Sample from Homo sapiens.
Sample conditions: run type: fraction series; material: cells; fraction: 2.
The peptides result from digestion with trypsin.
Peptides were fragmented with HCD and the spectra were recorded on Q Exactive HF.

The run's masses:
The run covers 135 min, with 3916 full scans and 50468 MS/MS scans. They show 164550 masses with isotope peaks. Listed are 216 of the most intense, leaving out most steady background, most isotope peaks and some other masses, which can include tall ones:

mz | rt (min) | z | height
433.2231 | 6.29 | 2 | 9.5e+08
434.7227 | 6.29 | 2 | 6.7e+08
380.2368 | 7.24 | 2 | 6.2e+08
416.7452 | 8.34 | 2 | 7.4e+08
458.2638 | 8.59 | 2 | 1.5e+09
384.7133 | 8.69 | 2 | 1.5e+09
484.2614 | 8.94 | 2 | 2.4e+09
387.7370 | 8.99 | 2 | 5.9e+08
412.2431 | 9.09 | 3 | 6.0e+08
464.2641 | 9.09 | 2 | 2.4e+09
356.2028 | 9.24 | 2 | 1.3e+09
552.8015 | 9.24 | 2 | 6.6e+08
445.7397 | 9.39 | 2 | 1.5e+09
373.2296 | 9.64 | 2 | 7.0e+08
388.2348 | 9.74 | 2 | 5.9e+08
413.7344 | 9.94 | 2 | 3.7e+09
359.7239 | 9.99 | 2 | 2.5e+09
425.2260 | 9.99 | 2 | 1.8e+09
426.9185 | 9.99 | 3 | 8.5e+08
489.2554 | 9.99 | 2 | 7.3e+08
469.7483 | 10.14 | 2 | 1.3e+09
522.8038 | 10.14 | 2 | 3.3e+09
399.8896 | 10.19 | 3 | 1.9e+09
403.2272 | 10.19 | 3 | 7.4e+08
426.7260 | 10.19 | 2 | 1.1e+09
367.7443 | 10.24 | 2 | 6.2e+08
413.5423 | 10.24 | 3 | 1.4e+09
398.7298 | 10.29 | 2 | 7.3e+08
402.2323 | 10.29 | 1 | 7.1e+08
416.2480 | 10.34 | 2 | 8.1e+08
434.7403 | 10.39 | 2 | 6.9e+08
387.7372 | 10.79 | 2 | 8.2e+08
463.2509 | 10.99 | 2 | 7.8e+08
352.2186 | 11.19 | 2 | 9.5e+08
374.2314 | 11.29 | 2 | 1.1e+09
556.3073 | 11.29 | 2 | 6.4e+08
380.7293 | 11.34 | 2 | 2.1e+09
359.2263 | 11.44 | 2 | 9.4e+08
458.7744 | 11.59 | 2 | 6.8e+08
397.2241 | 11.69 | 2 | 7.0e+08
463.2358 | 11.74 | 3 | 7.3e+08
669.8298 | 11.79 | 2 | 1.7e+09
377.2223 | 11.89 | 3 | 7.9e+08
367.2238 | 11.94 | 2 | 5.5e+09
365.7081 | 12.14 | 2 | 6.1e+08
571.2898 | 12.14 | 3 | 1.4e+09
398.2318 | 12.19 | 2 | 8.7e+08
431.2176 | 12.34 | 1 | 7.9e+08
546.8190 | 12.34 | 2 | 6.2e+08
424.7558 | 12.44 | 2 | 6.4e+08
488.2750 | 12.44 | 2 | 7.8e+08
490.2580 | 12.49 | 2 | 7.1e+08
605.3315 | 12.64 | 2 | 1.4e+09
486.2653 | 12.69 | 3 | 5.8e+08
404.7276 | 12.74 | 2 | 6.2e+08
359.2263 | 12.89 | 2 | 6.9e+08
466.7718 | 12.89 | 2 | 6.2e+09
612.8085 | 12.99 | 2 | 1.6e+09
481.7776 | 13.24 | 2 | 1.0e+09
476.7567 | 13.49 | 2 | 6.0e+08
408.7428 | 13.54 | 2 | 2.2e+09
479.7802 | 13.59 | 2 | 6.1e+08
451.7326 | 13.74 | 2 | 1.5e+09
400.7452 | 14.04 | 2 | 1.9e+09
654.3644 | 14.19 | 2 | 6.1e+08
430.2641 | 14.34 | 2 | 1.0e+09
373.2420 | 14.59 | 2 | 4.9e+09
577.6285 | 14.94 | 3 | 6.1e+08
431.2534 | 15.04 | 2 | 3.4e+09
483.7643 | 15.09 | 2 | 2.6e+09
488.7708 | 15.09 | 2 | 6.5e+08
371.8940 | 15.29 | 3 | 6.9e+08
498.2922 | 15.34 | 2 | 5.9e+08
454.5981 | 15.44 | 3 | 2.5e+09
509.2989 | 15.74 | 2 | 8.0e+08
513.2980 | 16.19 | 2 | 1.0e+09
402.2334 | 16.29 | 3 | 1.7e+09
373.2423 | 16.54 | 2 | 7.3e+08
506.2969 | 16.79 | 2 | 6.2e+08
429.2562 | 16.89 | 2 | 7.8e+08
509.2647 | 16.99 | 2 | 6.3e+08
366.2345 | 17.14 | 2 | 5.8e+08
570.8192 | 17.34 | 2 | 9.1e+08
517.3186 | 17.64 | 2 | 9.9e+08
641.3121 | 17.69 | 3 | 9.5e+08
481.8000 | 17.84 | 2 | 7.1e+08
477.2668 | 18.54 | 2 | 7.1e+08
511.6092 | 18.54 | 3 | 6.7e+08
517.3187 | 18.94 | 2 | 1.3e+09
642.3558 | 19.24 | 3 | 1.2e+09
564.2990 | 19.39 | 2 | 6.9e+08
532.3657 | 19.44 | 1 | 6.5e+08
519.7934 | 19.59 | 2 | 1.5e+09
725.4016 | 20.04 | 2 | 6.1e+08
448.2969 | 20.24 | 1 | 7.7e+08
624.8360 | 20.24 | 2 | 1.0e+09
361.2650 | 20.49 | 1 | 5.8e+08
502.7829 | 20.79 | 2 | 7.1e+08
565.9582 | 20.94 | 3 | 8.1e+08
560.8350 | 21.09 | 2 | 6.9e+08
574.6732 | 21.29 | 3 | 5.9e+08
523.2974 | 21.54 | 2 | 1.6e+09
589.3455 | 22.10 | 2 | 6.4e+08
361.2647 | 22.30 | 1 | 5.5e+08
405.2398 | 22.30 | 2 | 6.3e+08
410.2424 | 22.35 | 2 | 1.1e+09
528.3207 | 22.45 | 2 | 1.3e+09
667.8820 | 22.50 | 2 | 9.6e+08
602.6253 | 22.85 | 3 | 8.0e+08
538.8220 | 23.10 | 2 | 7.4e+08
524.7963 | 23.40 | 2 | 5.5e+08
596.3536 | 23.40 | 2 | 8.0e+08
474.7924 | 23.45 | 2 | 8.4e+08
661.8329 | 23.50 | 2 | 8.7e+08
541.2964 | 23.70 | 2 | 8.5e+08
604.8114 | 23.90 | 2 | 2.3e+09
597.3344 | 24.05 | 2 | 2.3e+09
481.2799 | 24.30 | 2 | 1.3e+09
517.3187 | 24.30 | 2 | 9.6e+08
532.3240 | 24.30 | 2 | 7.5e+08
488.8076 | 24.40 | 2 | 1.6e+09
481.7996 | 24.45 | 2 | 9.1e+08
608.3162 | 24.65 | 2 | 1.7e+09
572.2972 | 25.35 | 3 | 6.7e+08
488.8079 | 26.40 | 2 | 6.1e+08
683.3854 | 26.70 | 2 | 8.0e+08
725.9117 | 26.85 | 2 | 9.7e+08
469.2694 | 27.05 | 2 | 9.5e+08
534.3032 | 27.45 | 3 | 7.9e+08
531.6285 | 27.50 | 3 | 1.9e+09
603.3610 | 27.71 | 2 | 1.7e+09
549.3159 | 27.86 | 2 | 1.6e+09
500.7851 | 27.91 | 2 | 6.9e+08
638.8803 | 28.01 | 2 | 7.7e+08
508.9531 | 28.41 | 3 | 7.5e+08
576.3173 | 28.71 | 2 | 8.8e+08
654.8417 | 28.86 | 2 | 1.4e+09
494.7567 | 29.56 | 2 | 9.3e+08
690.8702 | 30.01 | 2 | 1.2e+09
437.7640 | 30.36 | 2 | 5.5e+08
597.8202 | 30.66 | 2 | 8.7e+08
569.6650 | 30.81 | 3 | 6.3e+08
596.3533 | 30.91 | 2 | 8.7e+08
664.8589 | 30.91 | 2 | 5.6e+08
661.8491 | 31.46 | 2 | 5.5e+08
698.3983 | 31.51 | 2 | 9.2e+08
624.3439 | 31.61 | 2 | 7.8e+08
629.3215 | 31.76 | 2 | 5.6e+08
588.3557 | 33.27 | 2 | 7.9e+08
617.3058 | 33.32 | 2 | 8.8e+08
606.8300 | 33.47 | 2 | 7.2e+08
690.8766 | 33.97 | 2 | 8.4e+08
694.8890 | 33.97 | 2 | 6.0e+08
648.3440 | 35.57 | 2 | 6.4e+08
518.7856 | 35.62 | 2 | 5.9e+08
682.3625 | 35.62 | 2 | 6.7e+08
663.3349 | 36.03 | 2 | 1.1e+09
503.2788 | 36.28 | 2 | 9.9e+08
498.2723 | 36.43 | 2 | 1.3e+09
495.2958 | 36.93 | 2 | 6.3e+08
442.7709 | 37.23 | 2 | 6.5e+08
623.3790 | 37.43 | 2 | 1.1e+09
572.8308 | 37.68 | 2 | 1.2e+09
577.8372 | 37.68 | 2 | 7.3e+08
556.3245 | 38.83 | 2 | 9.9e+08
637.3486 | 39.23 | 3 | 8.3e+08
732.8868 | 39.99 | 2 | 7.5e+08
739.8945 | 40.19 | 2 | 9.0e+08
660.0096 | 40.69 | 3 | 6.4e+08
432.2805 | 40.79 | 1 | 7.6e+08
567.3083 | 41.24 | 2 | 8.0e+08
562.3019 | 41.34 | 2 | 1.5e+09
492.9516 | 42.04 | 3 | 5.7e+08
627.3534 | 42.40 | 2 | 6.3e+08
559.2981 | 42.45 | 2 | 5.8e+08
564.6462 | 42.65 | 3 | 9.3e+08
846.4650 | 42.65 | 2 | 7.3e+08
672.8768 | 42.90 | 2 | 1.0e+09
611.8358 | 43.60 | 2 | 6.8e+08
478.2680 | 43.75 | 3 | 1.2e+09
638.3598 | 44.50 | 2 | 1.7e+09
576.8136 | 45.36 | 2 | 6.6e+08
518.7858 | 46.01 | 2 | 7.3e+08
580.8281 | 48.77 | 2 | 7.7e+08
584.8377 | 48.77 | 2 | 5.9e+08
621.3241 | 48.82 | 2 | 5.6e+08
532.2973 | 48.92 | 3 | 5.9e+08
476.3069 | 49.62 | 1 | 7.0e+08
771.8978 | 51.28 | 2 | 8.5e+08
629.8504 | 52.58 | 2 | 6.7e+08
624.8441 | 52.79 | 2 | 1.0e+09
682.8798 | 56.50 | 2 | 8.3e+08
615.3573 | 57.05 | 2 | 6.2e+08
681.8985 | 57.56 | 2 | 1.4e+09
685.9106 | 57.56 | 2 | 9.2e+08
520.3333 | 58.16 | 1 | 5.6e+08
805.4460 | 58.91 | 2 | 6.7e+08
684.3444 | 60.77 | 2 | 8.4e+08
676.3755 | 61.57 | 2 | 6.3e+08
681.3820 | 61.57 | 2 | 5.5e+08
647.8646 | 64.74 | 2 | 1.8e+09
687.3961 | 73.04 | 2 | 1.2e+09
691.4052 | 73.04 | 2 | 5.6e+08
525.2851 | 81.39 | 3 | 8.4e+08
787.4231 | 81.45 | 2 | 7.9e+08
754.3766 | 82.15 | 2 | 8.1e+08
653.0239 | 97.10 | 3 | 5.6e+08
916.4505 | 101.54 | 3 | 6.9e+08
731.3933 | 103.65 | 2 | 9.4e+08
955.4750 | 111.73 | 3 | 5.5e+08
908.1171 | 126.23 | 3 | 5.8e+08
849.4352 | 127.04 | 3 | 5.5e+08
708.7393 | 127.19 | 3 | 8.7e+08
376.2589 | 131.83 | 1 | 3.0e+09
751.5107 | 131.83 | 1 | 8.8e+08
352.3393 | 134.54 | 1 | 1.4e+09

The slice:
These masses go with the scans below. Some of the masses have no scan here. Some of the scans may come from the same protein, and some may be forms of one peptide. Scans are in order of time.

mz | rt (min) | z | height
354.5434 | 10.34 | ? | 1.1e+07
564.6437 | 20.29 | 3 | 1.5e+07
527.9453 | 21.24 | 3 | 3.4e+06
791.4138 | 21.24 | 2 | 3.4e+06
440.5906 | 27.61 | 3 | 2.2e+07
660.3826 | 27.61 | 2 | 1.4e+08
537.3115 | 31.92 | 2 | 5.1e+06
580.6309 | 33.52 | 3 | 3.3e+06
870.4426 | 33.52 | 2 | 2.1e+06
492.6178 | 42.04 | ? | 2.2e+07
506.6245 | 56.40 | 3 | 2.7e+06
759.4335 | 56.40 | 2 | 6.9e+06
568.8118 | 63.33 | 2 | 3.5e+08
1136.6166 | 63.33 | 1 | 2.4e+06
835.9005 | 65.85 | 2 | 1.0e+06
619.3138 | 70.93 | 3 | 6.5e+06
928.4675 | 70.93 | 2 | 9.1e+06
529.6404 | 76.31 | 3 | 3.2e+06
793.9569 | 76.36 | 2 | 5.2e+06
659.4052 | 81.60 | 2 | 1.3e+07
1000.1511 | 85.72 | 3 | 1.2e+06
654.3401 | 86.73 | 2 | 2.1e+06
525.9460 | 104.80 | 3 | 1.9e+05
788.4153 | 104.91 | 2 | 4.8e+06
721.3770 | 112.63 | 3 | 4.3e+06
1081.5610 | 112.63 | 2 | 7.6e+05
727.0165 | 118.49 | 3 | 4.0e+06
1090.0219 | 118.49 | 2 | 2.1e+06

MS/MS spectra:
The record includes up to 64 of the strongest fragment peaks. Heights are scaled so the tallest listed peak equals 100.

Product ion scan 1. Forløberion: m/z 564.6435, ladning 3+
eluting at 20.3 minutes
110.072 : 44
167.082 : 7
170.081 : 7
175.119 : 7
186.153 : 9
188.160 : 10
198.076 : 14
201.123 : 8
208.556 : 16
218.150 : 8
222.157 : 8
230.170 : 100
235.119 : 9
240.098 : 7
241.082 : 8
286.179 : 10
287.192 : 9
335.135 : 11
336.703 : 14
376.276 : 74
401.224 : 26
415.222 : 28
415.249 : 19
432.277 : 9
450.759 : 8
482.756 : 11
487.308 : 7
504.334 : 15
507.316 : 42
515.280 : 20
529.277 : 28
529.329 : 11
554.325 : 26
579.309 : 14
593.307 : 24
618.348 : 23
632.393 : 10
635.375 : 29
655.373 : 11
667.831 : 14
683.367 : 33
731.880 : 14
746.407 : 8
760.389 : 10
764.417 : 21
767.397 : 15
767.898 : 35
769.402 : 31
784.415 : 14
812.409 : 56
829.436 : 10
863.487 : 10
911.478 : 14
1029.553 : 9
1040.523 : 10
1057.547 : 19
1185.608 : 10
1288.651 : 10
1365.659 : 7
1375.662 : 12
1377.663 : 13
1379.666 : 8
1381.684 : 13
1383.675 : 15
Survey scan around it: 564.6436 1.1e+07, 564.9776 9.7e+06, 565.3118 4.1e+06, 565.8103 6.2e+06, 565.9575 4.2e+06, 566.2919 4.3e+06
Fragment ions: 376.276 y1, 507.316 y2, 635.375 y3, 764.417 y4, 863.487 y5, 287.192 b1, 415.249 b2, 286.179 b3^2+, 829.436 b5, 415.222 b5^2+, 1057.547 b7, 529.277 b7^2+, 1185.608 b8, 593.307 b8^2+, 618.348 y3-NH3, 746.407 y4-H2O, 554.325 b3-NH3, 683.367 b4-NH3, 812.409 b5-NH3, 911.478 b6-NH3, 1040.523 b7-NH3, 1029.553 a7, 230.170 tag ion
Suggested sequence: [+229.1629]-GQREEVEQMK[+229.1629] - high
Source protein: Hsp70-binding protein 1 (HSPBP1, Q9NZL4)

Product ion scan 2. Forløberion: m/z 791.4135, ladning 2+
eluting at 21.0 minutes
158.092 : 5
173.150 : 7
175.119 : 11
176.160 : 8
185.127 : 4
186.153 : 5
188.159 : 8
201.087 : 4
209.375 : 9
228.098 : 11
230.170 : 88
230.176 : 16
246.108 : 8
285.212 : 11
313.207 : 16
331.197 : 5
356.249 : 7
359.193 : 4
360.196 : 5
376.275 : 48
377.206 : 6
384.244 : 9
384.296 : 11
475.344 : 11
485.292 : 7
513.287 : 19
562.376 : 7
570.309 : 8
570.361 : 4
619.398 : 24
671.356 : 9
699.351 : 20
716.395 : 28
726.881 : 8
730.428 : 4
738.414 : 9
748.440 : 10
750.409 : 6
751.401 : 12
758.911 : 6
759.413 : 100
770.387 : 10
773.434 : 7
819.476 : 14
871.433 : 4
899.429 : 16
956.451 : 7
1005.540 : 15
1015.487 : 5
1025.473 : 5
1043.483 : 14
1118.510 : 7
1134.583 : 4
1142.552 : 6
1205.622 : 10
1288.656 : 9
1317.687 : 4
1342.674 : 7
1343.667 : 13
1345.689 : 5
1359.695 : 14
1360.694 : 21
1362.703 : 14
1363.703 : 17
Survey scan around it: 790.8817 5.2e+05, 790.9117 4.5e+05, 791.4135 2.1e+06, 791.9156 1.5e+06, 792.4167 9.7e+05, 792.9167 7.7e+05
Fragment ions: 376.275 y1, 475.344 y2, 562.376 y3, 619.398 y4, 748.440 y5, 819.476 y6, 1005.540 y8, 1134.583 y9, 1205.622 y10, 377.206 b1, 730.428 y5-H2O, 384.244 b2-CH4SO, 513.287 b3-CH4SO, 570.309 b4-CH4SO, 699.351 b5-CH4SO, 770.387 b6-CH4SO, 899.429 b7-CH4SO, 956.451 b8-CH4SO, 1043.483 b9-CH4SO, 1142.552 b10-CH4SO, 759.413 p-CH4SO^2+, 230.170 tag ion
Suggested sequence: [+229.1629]-M[+15.9949]AEGEAEGSVK[+229.1629] - high
Source protein: Optineurin (OPTN, Q96CV9)

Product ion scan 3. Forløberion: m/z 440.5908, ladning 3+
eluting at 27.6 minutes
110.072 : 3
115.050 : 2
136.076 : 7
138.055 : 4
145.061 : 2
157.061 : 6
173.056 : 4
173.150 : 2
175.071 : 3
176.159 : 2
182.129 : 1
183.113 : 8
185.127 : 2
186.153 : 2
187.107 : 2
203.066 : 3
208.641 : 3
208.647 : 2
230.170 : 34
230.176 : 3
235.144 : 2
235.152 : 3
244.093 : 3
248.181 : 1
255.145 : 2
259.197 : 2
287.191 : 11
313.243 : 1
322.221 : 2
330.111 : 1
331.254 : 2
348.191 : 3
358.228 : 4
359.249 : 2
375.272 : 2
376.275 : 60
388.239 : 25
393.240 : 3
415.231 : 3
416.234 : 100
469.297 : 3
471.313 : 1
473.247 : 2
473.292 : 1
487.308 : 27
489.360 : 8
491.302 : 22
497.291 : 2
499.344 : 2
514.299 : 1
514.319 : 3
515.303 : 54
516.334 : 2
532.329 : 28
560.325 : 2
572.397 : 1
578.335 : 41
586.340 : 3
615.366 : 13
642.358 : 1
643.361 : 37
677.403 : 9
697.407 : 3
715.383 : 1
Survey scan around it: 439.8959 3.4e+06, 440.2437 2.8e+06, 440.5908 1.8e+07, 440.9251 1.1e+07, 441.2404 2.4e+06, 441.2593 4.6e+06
Fragment ions: 376.275 y1, 491.302 y2, 578.335 y3, 677.403 y4, 287.191 b1, 416.234 b2, 515.303 b3, 643.361 b4, 359.249 y1-NH3, 473.292 y2-H2O, 560.325 y3-H2O, 497.291 b3-H2O, 259.197 a1, 388.239 a2, 487.308 a3, 615.366 a4, 175.071 internal SD-CO, 187.107 internal VS, 203.066 internal SD, 230.170 tag ion
Suggested sequence: [+229.1629]-GEVQVSDK[+229.1629] - high
Source protein: Ribosome maturation protein SBDS (SBDS, Q9Y3A5)

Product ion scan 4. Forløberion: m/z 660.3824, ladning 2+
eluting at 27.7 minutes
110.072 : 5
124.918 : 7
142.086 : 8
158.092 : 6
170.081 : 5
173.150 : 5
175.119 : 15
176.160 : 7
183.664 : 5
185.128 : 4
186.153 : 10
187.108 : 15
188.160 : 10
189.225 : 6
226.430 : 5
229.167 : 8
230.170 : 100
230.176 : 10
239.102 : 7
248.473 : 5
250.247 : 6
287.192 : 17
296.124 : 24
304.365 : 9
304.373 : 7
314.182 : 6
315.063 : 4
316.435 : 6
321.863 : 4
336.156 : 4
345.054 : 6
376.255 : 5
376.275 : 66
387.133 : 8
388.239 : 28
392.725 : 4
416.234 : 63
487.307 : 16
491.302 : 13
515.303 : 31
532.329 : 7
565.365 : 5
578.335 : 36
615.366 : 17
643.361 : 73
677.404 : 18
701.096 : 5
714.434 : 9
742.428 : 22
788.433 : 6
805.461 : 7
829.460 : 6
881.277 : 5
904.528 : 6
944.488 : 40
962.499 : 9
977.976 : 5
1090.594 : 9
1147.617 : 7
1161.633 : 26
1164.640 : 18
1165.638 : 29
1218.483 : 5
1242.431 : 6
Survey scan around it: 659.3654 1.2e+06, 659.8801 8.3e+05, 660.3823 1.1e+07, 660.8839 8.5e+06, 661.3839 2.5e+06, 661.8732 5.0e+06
Same neutral mass as scan 3, at another charge and at about the same time. The peaks in common include scan 3's b1, b2, b3, b4, y1, y2, y3 and y4.
Fragment ions: 376.275 y1, 491.302 y2, 578.335 y3, 677.404 y4, 805.461 y5, 904.528 y6, 287.192 b1, 416.234 b2, 515.303 b3, 643.361 b4, 742.428 b5, 829.460 b6, 944.488 b7, 788.433 y5-NH3, 388.239 a2, 487.307 a3, 615.366 a4, 714.434 a5, 187.108 internal VS, 230.170 tag ion
Suggested sequence: [+229.1629]-GEVQVSDK[+229.1629] - high
Source protein: Ribosome maturation protein SBDS (SBDS, Q9Y3A5)

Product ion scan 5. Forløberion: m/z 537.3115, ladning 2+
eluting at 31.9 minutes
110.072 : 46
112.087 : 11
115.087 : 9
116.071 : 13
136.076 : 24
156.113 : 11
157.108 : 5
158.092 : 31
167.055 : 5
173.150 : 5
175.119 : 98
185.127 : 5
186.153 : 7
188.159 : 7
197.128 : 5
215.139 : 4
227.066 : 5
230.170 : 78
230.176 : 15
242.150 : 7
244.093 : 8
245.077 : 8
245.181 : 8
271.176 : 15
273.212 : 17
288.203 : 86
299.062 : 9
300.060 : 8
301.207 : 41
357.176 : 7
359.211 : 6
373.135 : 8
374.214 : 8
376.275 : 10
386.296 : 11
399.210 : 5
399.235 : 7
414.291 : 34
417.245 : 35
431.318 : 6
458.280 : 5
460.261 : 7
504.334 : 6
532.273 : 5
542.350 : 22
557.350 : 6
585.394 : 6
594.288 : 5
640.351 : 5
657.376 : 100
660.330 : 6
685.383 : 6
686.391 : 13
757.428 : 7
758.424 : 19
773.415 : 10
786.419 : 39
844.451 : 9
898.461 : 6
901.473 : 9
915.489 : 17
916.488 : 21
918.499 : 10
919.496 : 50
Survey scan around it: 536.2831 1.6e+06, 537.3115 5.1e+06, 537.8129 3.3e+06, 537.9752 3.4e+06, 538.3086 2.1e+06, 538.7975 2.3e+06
Fragment ions: 175.119 y1, 288.203 y2, 417.245 y3, 532.273 y4, 660.330 y5, 773.415 y6, 301.207 b1, 414.291 b2, 542.350 b3, 657.376 b4, 786.419 b5, 157.108 y1-H2O, 158.092 y1-NH3, 271.176 y2-NH3, 399.235 y3-H2O, 640.351 b4-NH3, 273.212 a1, 386.296 a2, 758.424 a5, 227.066 internal DE-H2O, 242.150 internal LQ, 244.093 internal QD, 245.077 internal DE, 357.176 internal LQD, 373.135 internal QDE, 112.087 imm. R-NH3, 230.170 tag ion
Suggested sequence: [+229.1629]-ALQDELR - medium; or [+229.1629]-AIQDEIR - very low
Source protein: ELKS/Rab6-interacting/CAST family member 1 (ERC1, Q8IUD2) (or a close relative)

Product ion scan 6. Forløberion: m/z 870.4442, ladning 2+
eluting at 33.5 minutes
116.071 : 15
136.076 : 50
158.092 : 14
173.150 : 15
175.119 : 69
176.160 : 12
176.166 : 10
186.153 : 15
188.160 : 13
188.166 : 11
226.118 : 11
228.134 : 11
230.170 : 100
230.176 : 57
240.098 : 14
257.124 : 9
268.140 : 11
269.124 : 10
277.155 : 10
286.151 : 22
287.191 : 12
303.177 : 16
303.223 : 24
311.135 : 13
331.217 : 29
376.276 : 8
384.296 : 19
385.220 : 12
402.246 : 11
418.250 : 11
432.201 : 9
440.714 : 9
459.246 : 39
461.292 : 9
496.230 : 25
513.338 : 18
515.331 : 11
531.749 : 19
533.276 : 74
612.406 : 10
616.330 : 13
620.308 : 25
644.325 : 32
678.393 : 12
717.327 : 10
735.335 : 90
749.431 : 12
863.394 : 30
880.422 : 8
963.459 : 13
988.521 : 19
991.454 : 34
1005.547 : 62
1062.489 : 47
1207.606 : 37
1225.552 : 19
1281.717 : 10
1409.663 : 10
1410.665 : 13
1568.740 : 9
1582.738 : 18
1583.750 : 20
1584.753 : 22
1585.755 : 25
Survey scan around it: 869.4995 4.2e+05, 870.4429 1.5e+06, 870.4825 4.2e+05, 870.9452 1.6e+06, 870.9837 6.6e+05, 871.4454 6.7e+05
Fragment ions: 175.119 y1, 303.177 y2, 402.246 y3, 515.331 y4, 678.393 y5, 749.431 y6, 1005.547 y8, 1207.606 y10, 1409.663 y12, 331.217 b1, 418.250 b2, 533.276 b3, 620.308 b4, 735.335 b5, 863.394 b6, 991.454 b7, 1062.489 b8, 1225.552 b9, 158.092 y1-NH3, 286.151 y2-NH3, 385.220 y3-NH3, 988.521 y8-NH3, 717.327 b5-H2O, 303.223 a1, 963.459 a7, 228.134 internal VQ, 257.124 internal QQ, 277.155 internal YL, 136.076 imm. Y, 230.170 tag ion, 1410.665 y12 iso1
Suggested sequence: [+229.1629]-TSDSDQQAYLVQR - high
Source protein: Optineurin (OPTN, Q96CV9)

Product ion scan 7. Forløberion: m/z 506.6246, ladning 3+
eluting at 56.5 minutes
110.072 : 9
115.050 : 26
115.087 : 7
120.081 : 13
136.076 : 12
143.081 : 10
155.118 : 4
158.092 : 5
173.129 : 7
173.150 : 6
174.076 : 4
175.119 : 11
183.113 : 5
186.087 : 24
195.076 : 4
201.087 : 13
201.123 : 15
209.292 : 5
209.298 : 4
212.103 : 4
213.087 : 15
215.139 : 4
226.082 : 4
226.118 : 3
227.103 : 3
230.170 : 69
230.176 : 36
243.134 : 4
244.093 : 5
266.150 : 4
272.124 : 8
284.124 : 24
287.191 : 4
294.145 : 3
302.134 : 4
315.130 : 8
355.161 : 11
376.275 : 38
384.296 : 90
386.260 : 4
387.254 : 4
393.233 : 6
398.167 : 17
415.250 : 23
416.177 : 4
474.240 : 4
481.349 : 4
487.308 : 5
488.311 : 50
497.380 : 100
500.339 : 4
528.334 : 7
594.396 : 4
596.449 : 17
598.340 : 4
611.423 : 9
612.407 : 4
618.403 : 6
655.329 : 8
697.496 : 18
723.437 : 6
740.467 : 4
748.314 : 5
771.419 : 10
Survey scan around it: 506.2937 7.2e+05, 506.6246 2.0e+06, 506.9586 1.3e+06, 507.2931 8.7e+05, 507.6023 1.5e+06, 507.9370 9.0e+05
Fragment ions: 376.275 y1, 618.403 y3, 287.191 b1, 415.250 b2, 528.334 b3, 771.419 b5, 487.308 y2-H2O, 387.254 a2, 500.339 a3, 230.170 tag ion
Suggested sequence: [+229.1629]-GQLQDELEK[+229.1629] - fairly high
Source protein: ELKS/Rab6-interacting/CAST family member 1 (ERC1, Q8IUD2)

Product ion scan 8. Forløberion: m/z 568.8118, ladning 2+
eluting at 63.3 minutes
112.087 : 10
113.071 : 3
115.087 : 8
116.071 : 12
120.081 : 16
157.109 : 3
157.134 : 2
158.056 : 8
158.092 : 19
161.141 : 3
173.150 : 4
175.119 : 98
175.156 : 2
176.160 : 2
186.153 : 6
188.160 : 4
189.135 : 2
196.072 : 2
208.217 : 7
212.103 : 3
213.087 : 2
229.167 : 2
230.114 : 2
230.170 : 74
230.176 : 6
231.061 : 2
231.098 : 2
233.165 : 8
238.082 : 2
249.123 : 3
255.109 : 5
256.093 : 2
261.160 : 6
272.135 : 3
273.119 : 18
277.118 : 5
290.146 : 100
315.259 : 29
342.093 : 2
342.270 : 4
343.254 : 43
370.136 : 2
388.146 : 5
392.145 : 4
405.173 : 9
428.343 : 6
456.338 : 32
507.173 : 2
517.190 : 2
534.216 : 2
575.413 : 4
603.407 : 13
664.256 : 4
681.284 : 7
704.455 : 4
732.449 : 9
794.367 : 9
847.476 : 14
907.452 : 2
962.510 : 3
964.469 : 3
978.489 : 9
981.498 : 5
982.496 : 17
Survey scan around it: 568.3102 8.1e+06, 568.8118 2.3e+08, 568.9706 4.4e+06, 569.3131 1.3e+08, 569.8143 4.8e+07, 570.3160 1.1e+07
Fragment ions: 175.119 y1, 290.146 y2, 405.173 y3, 534.216 y4, 681.284 y5, 794.367 y6, 343.254 b1, 456.338 b2, 603.407 b3, 732.449 b4, 847.476 b5, 962.510 b6, 157.109 y1-H2O, 158.092 y1-NH3, 272.135 y2-H2O, 273.119 y2-NH3, 388.146 y3-NH3, 517.190 y4-NH3, 664.256 y5-NH3, 315.259 a1, 428.343 a2, 575.413 a3, 704.455 a4, 231.061 internal DD, 233.165 internal IF-CO, 249.123 internal FE-CO, 261.160 internal IF, 277.118 internal FE, 392.145 internal FED, 507.173 internal FEDD, 112.087 imm. R-NH3, 120.081 imm. F, 230.170 tag ion
Suggested sequence: [+229.1629]-IIFEDDR - high
Source protein: Adenosine 5'-monophosphoramidase HINT1 (HINT1, P49773)

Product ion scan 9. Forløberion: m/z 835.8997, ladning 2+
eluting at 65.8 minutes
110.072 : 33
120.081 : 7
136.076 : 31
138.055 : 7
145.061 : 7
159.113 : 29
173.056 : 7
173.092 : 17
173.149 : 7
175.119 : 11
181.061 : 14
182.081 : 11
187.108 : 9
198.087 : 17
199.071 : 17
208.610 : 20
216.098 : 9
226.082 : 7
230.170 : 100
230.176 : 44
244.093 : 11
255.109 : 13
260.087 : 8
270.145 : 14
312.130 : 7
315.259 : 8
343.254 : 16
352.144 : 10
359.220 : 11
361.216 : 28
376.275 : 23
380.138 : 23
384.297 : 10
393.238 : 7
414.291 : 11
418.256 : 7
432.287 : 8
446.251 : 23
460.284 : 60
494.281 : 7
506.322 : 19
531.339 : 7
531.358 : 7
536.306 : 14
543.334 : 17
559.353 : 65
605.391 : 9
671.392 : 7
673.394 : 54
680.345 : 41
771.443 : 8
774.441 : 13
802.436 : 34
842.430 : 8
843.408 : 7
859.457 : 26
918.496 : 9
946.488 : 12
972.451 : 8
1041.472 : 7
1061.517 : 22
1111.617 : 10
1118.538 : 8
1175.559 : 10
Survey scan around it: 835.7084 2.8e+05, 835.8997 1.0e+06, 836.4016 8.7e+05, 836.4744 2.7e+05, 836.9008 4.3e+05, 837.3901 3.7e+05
Fragment ions: 182.081 y1, 361.216 b1, 460.284 b2, 559.353 b3, 673.394 b4, 802.436 b5, 859.457 b6, 946.488 b7, 1061.517 b8, 1118.538 b9, 1175.559 b10, 842.430 b6-NH3, 432.287 a2, 531.358 a3, 774.441 a5, 918.496 a7, 260.087 internal GSD, 136.076 imm. Y, 230.170 tag ion
Suggested sequence: [+229.1629]-MVVNEGSDGGQSVY - high
Source protein: Adenosine 5'-monophosphoramidase HINT1 (HINT1, P49773)

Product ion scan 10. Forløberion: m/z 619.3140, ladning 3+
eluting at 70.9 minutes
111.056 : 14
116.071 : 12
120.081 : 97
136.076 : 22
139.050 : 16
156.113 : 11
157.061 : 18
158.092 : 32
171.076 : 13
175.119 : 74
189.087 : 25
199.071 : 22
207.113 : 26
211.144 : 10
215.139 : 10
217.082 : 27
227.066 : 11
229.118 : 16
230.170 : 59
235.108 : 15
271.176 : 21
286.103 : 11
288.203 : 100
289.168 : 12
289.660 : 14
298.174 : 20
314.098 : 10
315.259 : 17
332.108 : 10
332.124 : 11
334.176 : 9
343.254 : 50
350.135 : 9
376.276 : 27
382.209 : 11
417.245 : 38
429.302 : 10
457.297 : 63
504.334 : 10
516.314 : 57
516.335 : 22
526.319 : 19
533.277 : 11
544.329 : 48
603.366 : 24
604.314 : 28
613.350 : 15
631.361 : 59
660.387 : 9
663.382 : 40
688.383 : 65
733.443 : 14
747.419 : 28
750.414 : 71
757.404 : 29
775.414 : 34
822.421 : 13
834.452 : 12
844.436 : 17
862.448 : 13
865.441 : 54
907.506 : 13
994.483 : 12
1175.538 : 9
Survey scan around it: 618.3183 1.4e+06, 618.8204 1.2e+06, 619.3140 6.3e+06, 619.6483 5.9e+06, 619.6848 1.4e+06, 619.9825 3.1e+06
Fragment ions: 175.119 y1, 288.203 y2, 417.245 y3, 516.314 y4, 663.382 y5, 750.414 y6, 865.441 y7, 994.483 y8, 343.254 b1, 457.297 b2, 544.329 b3, 631.361 b4, 688.383 b5, 775.414 b6, 862.448 b7, 158.092 y1-NH3, 271.176 y2-NH3, 526.319 b3-H2O, 613.350 b4-H2O, 757.404 b6-H2O, 844.436 b7-H2O, 1175.538 b10-H2O, 315.259 a1, 429.302 a2, 516.335 a3, 603.366 a4, 660.387 a5, 747.419 a6, 834.452 a7, 189.087 internal SE-CO, 199.071 internal SE-H2O, 207.113 internal SF-CO, 217.082 internal SE, 229.118 internal VE, 235.108 internal SF, 314.098 internal SED-H2O, 332.108 internal SED, 332.124 internal DSF-H2O, 334.176 internal SFV, 350.135 internal DSF, 120.081 imm. F, 230.170 tag ion
Suggested sequence: [+229.1629]-LNSSGSSEDSFVEIR - high
Source protein: Optineurin (OPTN, Q96CV9)

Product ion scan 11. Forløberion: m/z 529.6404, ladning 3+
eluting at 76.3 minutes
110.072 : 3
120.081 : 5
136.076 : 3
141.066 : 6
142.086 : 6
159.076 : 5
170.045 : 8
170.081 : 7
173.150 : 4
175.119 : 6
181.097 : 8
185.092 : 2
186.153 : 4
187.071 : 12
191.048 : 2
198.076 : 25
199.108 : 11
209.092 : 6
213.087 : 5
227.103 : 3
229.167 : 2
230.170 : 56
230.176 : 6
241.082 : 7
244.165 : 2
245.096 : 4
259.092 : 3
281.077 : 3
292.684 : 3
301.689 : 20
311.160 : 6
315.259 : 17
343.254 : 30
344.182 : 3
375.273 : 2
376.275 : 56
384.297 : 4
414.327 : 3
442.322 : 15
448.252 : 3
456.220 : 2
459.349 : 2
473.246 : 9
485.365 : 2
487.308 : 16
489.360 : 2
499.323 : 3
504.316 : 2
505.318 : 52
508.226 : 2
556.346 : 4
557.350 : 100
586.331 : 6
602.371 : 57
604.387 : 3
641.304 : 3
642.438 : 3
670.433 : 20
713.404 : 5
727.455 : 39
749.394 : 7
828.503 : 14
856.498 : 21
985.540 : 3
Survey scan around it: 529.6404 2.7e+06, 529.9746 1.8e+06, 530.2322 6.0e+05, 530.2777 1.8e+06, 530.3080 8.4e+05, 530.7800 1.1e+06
Fragment ions: 376.275 y1, 505.318 y2, 602.371 y3, 301.689 y3^2+, 343.254 b1, 442.322 b2, 557.350 b3, 670.433 b4, 727.455 b5, 856.498 b6, 985.540 b7, 487.308 y2-H2O, 292.684 y3-H2O^2+, 713.404 y4-H2O, 315.259 a1, 414.327 a2, 642.438 a4, 828.503 a6, 159.076 internal GE-CO, 187.071 internal GE, 199.108 internal EP-CO, 209.092 internal EP-H2O, 227.103 internal EP, 241.082 internal EE-H2O, 259.092 internal EE, 230.170 tag ion
Suggested sequence: [+229.1629]-IVDLGEEPEK[+229.1629] - high
Source protein: Tripartite motif-containing protein 16 (TRIM16, O95361) (or a close relative)

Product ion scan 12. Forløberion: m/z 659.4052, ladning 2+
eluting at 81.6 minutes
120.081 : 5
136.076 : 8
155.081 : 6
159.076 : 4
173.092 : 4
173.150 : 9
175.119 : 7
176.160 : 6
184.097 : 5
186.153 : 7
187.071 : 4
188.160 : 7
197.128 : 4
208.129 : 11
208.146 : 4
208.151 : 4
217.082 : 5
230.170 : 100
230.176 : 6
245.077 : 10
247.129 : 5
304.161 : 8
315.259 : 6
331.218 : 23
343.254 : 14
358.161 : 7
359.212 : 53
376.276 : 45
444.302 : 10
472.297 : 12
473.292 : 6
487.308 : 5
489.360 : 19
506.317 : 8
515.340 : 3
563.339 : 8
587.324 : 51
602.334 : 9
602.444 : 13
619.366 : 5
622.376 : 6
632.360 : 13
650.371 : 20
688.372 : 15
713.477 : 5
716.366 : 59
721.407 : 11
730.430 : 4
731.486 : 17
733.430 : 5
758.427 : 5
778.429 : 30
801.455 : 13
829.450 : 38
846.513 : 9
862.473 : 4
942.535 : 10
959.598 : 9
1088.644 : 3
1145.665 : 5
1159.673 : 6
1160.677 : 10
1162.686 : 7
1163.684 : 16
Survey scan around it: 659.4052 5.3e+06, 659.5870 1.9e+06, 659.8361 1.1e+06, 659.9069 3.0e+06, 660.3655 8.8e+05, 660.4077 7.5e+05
Fragment ions: 376.276 y1, 489.360 y2, 602.444 y3, 731.486 y4, 846.513 y5, 959.598 y6, 359.212 b1, 472.297 b2, 587.324 b3, 716.366 b4, 829.450 b5, 942.535 b6, 713.477 y4-H2O, 331.218 a1, 444.302 a2, 688.372 a4, 801.455 a5, 217.082 internal DE-CO, 245.077 internal DE, 358.161 internal IDE, 230.170 tag ion
Suggested sequence: [+229.1629]-EIDELIK[+229.1629] - fairly high; or [+229.1629]-ELDELLK[+229.1629] - very low
Source protein: Ribosome maturation protein SBDS (SBDS, Q9Y3A5) (or a close relative)

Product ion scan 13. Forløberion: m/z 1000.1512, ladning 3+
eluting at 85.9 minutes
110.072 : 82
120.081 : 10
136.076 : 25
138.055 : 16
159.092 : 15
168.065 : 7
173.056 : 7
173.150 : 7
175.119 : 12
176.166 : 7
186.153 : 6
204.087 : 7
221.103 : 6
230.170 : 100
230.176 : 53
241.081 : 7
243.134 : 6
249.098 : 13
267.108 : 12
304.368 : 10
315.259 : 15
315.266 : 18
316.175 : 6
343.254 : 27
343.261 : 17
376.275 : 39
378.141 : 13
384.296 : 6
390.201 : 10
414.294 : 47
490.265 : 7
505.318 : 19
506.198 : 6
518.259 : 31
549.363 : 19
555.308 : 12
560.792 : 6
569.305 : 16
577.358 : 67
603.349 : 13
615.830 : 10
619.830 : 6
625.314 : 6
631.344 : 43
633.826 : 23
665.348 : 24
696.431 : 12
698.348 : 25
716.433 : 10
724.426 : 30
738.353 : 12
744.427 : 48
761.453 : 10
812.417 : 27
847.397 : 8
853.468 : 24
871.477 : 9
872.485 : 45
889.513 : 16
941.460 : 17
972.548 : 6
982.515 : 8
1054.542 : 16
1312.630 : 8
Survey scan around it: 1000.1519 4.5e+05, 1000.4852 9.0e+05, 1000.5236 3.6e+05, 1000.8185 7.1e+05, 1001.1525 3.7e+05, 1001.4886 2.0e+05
Fragment ions: 376.275 y1, 505.318 y2, 665.348 y3, 812.417 y4, 941.460 y5, 1054.542 y6, 1312.630 y8, 390.201 b1, 518.259 b2, 631.344 b3, 744.427 b4, 872.485 b5, 569.305 b7^2+, 633.826 b8^2+, 698.348 b9^2+, 560.792 b7-NH3^2+, 625.314 b8-NH3^2+, 490.265 a2, 603.349 a3, 716.433 a4, 243.134 internal EL, 249.098 internal HE-H2O, 267.108 internal HE, 110.072 imm. H, 120.081 imm. F, 136.076 imm. Y, 230.170 tag ion
Suggested sequence: [+229.1629]-C[+57.0215]QLLQQHEEYQEELEFC[+57.0215]EK[+229.1629] - high
Source protein: Hsp70-binding protein 1 (HSPBP1, Q9NZL4)

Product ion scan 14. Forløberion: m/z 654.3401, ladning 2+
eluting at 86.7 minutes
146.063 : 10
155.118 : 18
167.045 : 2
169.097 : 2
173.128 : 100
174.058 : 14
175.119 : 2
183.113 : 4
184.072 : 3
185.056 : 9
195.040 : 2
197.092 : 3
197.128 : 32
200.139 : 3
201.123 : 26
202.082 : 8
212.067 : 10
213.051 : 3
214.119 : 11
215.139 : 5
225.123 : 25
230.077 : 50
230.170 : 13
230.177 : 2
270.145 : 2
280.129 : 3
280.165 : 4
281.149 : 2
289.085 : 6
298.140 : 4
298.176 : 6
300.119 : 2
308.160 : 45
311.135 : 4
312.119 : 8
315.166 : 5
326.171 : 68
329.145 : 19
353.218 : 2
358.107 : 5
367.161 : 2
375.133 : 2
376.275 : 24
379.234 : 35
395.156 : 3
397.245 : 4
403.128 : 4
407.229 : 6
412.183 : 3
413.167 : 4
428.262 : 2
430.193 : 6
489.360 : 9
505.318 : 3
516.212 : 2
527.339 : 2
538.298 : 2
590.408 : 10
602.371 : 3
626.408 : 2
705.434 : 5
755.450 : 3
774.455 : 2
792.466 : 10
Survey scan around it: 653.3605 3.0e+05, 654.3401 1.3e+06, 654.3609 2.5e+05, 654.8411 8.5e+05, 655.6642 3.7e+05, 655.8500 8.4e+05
Fragment ions: 376.275 y1, 489.360 y2, 590.408 y3, 705.434 y4, 353.218 y4^2+, 792.466 y5, 174.058 b1, 289.085 b2, 403.128 b3, 516.212 b4, 774.455 y5-H2O, 146.063 a1, 375.133 a3, 230.170 tag ion
Suggested sequence: [+42.0106]-MDNLSDTLK[+229.1629] - fairly high
Source protein: Rap1 GTPase-GDP dissociation stimulator 1 (RAP1GDS1, P52306)

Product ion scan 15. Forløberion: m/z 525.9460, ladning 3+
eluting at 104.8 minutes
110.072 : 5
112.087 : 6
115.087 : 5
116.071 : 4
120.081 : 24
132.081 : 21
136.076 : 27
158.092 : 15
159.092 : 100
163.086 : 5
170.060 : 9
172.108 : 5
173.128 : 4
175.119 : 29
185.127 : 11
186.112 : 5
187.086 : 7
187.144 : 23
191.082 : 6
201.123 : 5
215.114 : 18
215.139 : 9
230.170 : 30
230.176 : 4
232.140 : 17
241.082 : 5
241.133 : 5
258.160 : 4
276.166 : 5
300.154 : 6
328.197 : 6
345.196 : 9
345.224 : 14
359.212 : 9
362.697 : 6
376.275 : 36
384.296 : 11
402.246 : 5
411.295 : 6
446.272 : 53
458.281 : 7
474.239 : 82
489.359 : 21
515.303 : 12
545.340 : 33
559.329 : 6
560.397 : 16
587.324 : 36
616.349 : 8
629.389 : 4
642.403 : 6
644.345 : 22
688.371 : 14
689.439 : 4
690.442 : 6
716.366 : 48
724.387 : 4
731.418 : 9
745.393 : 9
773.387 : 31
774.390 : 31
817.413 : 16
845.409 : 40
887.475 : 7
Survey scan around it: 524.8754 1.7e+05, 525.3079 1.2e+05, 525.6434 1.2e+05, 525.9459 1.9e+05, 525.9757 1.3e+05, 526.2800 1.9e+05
Fragment ions: 175.119 y1, 232.140 y2, 345.224 y3, 446.272 y4, 545.340 y5, 731.418 y6, 359.212 b1, 474.239 b2, 587.324 b3, 716.366 b4, 845.409 b5, 158.092 y1-NH3, 215.114 y2-NH3, 328.197 y3-NH3, 559.329 a3, 688.371 a4, 817.413 a5, 173.128 internal VT-CO, 187.144 internal TI-CO, 201.123 internal VT, 215.139 internal TI, 112.087 imm. R-NH3, 159.092 imm. W, 230.170 tag ion
Suggested sequence: [+229.1629]-EDLEEWVTIGR - high
Source protein: Importin-4 (IPO4, Q8TEX9)

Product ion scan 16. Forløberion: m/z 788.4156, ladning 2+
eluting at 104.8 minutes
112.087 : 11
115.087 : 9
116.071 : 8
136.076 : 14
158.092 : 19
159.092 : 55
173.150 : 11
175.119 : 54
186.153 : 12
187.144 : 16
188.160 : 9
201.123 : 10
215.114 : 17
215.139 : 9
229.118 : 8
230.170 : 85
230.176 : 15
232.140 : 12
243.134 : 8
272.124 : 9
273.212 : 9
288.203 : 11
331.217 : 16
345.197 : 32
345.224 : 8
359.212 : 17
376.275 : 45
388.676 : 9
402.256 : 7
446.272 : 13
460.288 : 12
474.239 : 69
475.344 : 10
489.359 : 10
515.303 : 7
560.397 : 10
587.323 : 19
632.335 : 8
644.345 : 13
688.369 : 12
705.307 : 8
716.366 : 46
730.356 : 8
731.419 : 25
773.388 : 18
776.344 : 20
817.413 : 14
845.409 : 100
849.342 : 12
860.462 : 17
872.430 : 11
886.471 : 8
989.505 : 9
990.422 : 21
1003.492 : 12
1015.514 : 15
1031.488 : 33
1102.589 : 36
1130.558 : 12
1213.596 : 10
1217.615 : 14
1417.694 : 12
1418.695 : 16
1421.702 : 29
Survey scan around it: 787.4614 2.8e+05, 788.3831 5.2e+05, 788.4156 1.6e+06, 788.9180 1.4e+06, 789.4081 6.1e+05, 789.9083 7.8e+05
Same neutral mass as scan 15, in a different charge state and at about the same time. Recurring here: that scan's b3, b4, b5, y1, y2, y3, y4 and y6.
Fragment ions: 175.119 y1, 232.140 y2, 345.224 y3, 446.272 y4, 731.419 y6, 860.462 y7, 989.505 y8, 1102.589 y9, 1217.615 y10, 359.212 b1, 474.239 b2, 587.323 b3, 716.366 b4, 845.409 b5, 1031.488 b6, 1130.558 b7, 158.092 y1-NH3, 215.114 y2-NH3, 1213.596 b8-H2O, 331.217 a1, 688.369 a4, 817.413 a5, 1003.492 a6, 187.144 internal TI-CO, 201.123 internal VT, 215.139 internal TI, 229.118 internal DL, 243.134 internal LE, 112.087 imm. R-NH3, 159.092 imm. W, 230.170 tag ion
Suggested sequence: [+229.1629]-EDLEEWVTIGR - high
Source protein: Importin-4 (IPO4, Q8TEX9)

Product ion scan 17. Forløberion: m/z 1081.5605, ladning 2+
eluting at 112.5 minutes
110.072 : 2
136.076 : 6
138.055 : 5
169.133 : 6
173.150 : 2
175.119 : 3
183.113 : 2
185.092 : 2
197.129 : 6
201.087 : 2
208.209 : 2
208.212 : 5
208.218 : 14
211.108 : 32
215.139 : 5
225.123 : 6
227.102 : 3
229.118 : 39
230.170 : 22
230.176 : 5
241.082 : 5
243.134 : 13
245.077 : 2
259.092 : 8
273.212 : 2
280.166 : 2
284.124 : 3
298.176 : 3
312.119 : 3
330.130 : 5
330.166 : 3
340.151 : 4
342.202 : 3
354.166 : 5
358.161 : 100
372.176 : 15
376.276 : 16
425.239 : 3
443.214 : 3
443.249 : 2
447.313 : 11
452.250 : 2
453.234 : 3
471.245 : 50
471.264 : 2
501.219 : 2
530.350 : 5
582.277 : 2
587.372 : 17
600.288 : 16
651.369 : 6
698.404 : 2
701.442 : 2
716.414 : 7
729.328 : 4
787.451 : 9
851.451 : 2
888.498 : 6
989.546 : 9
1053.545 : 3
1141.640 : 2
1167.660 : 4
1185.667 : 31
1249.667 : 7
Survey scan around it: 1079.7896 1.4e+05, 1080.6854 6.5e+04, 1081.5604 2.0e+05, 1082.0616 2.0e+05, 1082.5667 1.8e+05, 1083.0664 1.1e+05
Fragment ions: 376.276 y1, 447.313 y2, 651.369 y4, 851.451 y6, 1053.545 y8, 1249.667 y10, 229.118 b2, 358.161 b3, 471.245 b4, 600.288 b5, 729.328 b6, 530.350 y3-CH4SO, 587.372 y4-CH4SO, 716.414 y5-CH4SO, 787.451 y6-CH4SO, 888.498 y7-CH4SO, 989.546 y8-CH4SO, 1185.667 y10-CH4SO, 211.108 b2-H2O, 340.151 b3-H2O, 453.234 b4-H2O, 582.277 b5-H2O, 330.166 a3, 443.249 a4, 169.133 internal PV-CO, 197.129 internal PV, 201.087 internal EA, 215.139 internal EL-CO, 225.123 internal EL-H2O, 241.082 internal EE-H2O, 243.134 internal EL, 259.092 internal EE, 280.166 internal PVT-H2O, 298.176 internal PVT, 312.119 internal EEA-H2O, 330.130 internal EEA, 342.202 internal VEL, 354.166 internal ELE-H2O, 372.176 internal ELE, 443.214 internal LEEA, 501.219 internal ELEE, 230.170 tag ion
Suggested sequence: [+42.0106]-SVELEEALPVTTAEGM[+15.9949]AK[+229.1629] - high
Source protein: Histone H1.10 (H1-10, Q92522)

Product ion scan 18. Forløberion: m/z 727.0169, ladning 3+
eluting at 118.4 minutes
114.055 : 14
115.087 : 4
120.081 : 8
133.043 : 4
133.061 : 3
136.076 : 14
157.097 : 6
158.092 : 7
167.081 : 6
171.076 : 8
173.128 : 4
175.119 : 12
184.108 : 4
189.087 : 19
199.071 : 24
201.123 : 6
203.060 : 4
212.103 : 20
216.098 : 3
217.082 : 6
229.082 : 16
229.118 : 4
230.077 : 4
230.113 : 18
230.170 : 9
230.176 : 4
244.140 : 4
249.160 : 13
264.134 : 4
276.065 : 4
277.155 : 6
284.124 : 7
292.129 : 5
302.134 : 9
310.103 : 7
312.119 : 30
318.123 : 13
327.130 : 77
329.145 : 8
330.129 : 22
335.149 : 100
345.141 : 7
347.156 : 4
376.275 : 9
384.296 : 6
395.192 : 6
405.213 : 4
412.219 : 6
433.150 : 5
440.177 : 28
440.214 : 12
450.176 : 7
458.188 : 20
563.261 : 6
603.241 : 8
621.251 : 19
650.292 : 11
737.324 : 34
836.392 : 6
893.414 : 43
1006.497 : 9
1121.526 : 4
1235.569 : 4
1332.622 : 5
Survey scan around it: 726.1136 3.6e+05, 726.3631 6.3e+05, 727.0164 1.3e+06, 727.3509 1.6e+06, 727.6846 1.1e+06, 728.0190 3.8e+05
Fragment ions: 175.119 y1, 335.149 y2, 450.176 y3, 563.261 y4, 650.292 y5, 737.324 y6, 836.392 y7, 893.414 y8, 1006.497 y9, 1121.526 y10, 1235.569 y11, 1332.622 y12, 114.055 b1, 229.082 b2, 330.129 b3, 458.188 b4, 621.251 b5, 158.092 y1-NH3, 318.123 y2-NH3, 433.150 y3-NH3, 312.119 b3-H2O, 440.177 b4-H2O, 603.241 b5-H2O, 302.134 a3, 157.097 internal GV, 173.128 internal SL-CO, 184.108 internal PN-CO, 189.087 internal DT-CO, 199.071 internal DT-H2O, 201.123 internal SL, 212.103 internal PN, 217.082 internal DT, 229.118 internal DI, 230.077 internal ND, 230.113 internal TQ, 249.160 internal YI-CO, 264.134 internal QY-CO, 276.065 internal DC[+57.0215], 277.155 internal YI, 292.129 internal QY, 327.130 internal PND, 345.141 internal DTQ, 405.213 internal QYI, 440.214 internal LPND, 133.043 imm. C(cam), 136.076 imm. Y
Suggested sequence: [+42.0106]-ADTQYILPNDIGVSSLDC[+57.0215]R - high
Source protein: Dipeptidyl peptidase 3 (DPP3, Q9NY33)

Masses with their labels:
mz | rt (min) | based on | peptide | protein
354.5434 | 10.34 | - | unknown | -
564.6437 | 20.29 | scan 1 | [+229.1629]-GQREEVEQMK[+229.1629] | HSPBP1
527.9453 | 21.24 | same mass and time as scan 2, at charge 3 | [+229.1629]-M[+15.9949]AEGEAEGSVK[+229.1629] | OPTN
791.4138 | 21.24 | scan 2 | [+229.1629]-M[+15.9949]AEGEAEGSVK[+229.1629] | OPTN
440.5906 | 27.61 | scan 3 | [+229.1629]-GEVQVSDK[+229.1629] | SBDS
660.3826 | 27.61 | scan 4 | [+229.1629]-GEVQVSDK[+229.1629] | SBDS
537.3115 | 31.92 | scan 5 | [+229.1629]-ALQDELR (I or L uncertain) | ERC1 (or a close relative)
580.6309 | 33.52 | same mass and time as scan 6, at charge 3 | [+229.1629]-TSDSDQQAYLVQR | OPTN
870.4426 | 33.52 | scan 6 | [+229.1629]-TSDSDQQAYLVQR | OPTN
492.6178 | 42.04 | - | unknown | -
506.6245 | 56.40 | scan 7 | [+229.1629]-GQLQDELEK[+229.1629] | ERC1
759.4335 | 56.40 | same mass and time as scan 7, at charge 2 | [+229.1629]-GQLQDELEK[+229.1629] | ERC1
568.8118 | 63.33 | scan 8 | [+229.1629]-IIFEDDR | HINT1
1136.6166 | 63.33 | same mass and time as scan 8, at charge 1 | [+229.1629]-IIFEDDR | HINT1
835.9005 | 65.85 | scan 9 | [+229.1629]-MVVNEGSDGGQSVY | HINT1
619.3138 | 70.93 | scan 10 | [+229.1629]-LNSSGSSEDSFVEIR | OPTN
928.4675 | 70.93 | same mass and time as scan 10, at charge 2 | [+229.1629]-LNSSGSSEDSFVEIR | OPTN
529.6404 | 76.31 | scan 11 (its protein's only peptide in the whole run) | [+229.1629]-IVDLGEEPEK[+229.1629] | TRIM16 (or a close relative) (rests on one peptide)
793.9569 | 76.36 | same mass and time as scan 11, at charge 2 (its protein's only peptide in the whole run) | [+229.1629]-IVDLGEEPEK[+229.1629] | TRIM16 (or a close relative) (rests on one peptide)
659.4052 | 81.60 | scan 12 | [+229.1629]-EIDELIK[+229.1629] | SBDS (or a close relative)
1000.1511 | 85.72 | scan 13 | [+229.1629]-C[+57.0215]QLLQQHEEYQEELEFC[+57.0215]EK[+229.1629] | HSPBP1
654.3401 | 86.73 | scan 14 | [+42.0106]-MDNLSDTLK[+229.1629] | RAP1GDS1
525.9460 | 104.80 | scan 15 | [+229.1629]-EDLEEWVTIGR | IPO4
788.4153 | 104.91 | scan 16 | [+229.1629]-EDLEEWVTIGR | IPO4
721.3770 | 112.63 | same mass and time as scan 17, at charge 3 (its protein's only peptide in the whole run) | [+42.0106]-SVELEEALPVTTAEGM[+15.9949]AK[+229.1629] | H1-10 (rests on one peptide)
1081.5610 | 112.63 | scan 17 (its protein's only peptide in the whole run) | [+42.0106]-SVELEEALPVTTAEGM[+15.9949]AK[+229.1629] | H1-10 (rests on one peptide)
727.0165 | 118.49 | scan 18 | [+42.0106]-ADTQYILPNDIGVSSLDC[+57.0215]R | DPP3
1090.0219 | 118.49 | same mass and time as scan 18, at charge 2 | [+42.0106]-ADTQYILPNDIGVSSLDC[+57.0215]R | DPP3

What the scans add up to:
- Scans 1 and 13: 2 peptides of Hsp70-binding protein 1 (HSPBP1, Q9NZL4). These scans cover residues 85-94 and 325-343 of its 359 residues.
- Scans 2, 6 and 10: 3 peptides of Optineurin (OPTN, Q96CV9). These scans cover residues 168-193 and 525-537 of its 577 residues.
- Scans 3, 4 and 12: 2 peptides of Ribosome maturation protein SBDS (SBDS, Q9Y3A5). These scans cover residues 91-98 and 219-225 of its 250 residues. 1 of the peptides could also come from a close relative.
- Scans 5 and 7: 2 peptides of ELKS/Rab6-interacting/CAST family member 1 (ERC1, Q8IUD2). These scans cover residues 231-237 and 1070-1078 of its 1116 residues. 1 of the peptides could also come from a close relative.
- Scans 8 and 9: 2 peptides of Adenosine 5'-monophosphoramidase HINT1 (HINT1, P49773). These scans cover residues 31-37 and 96-109 of its 126 residues.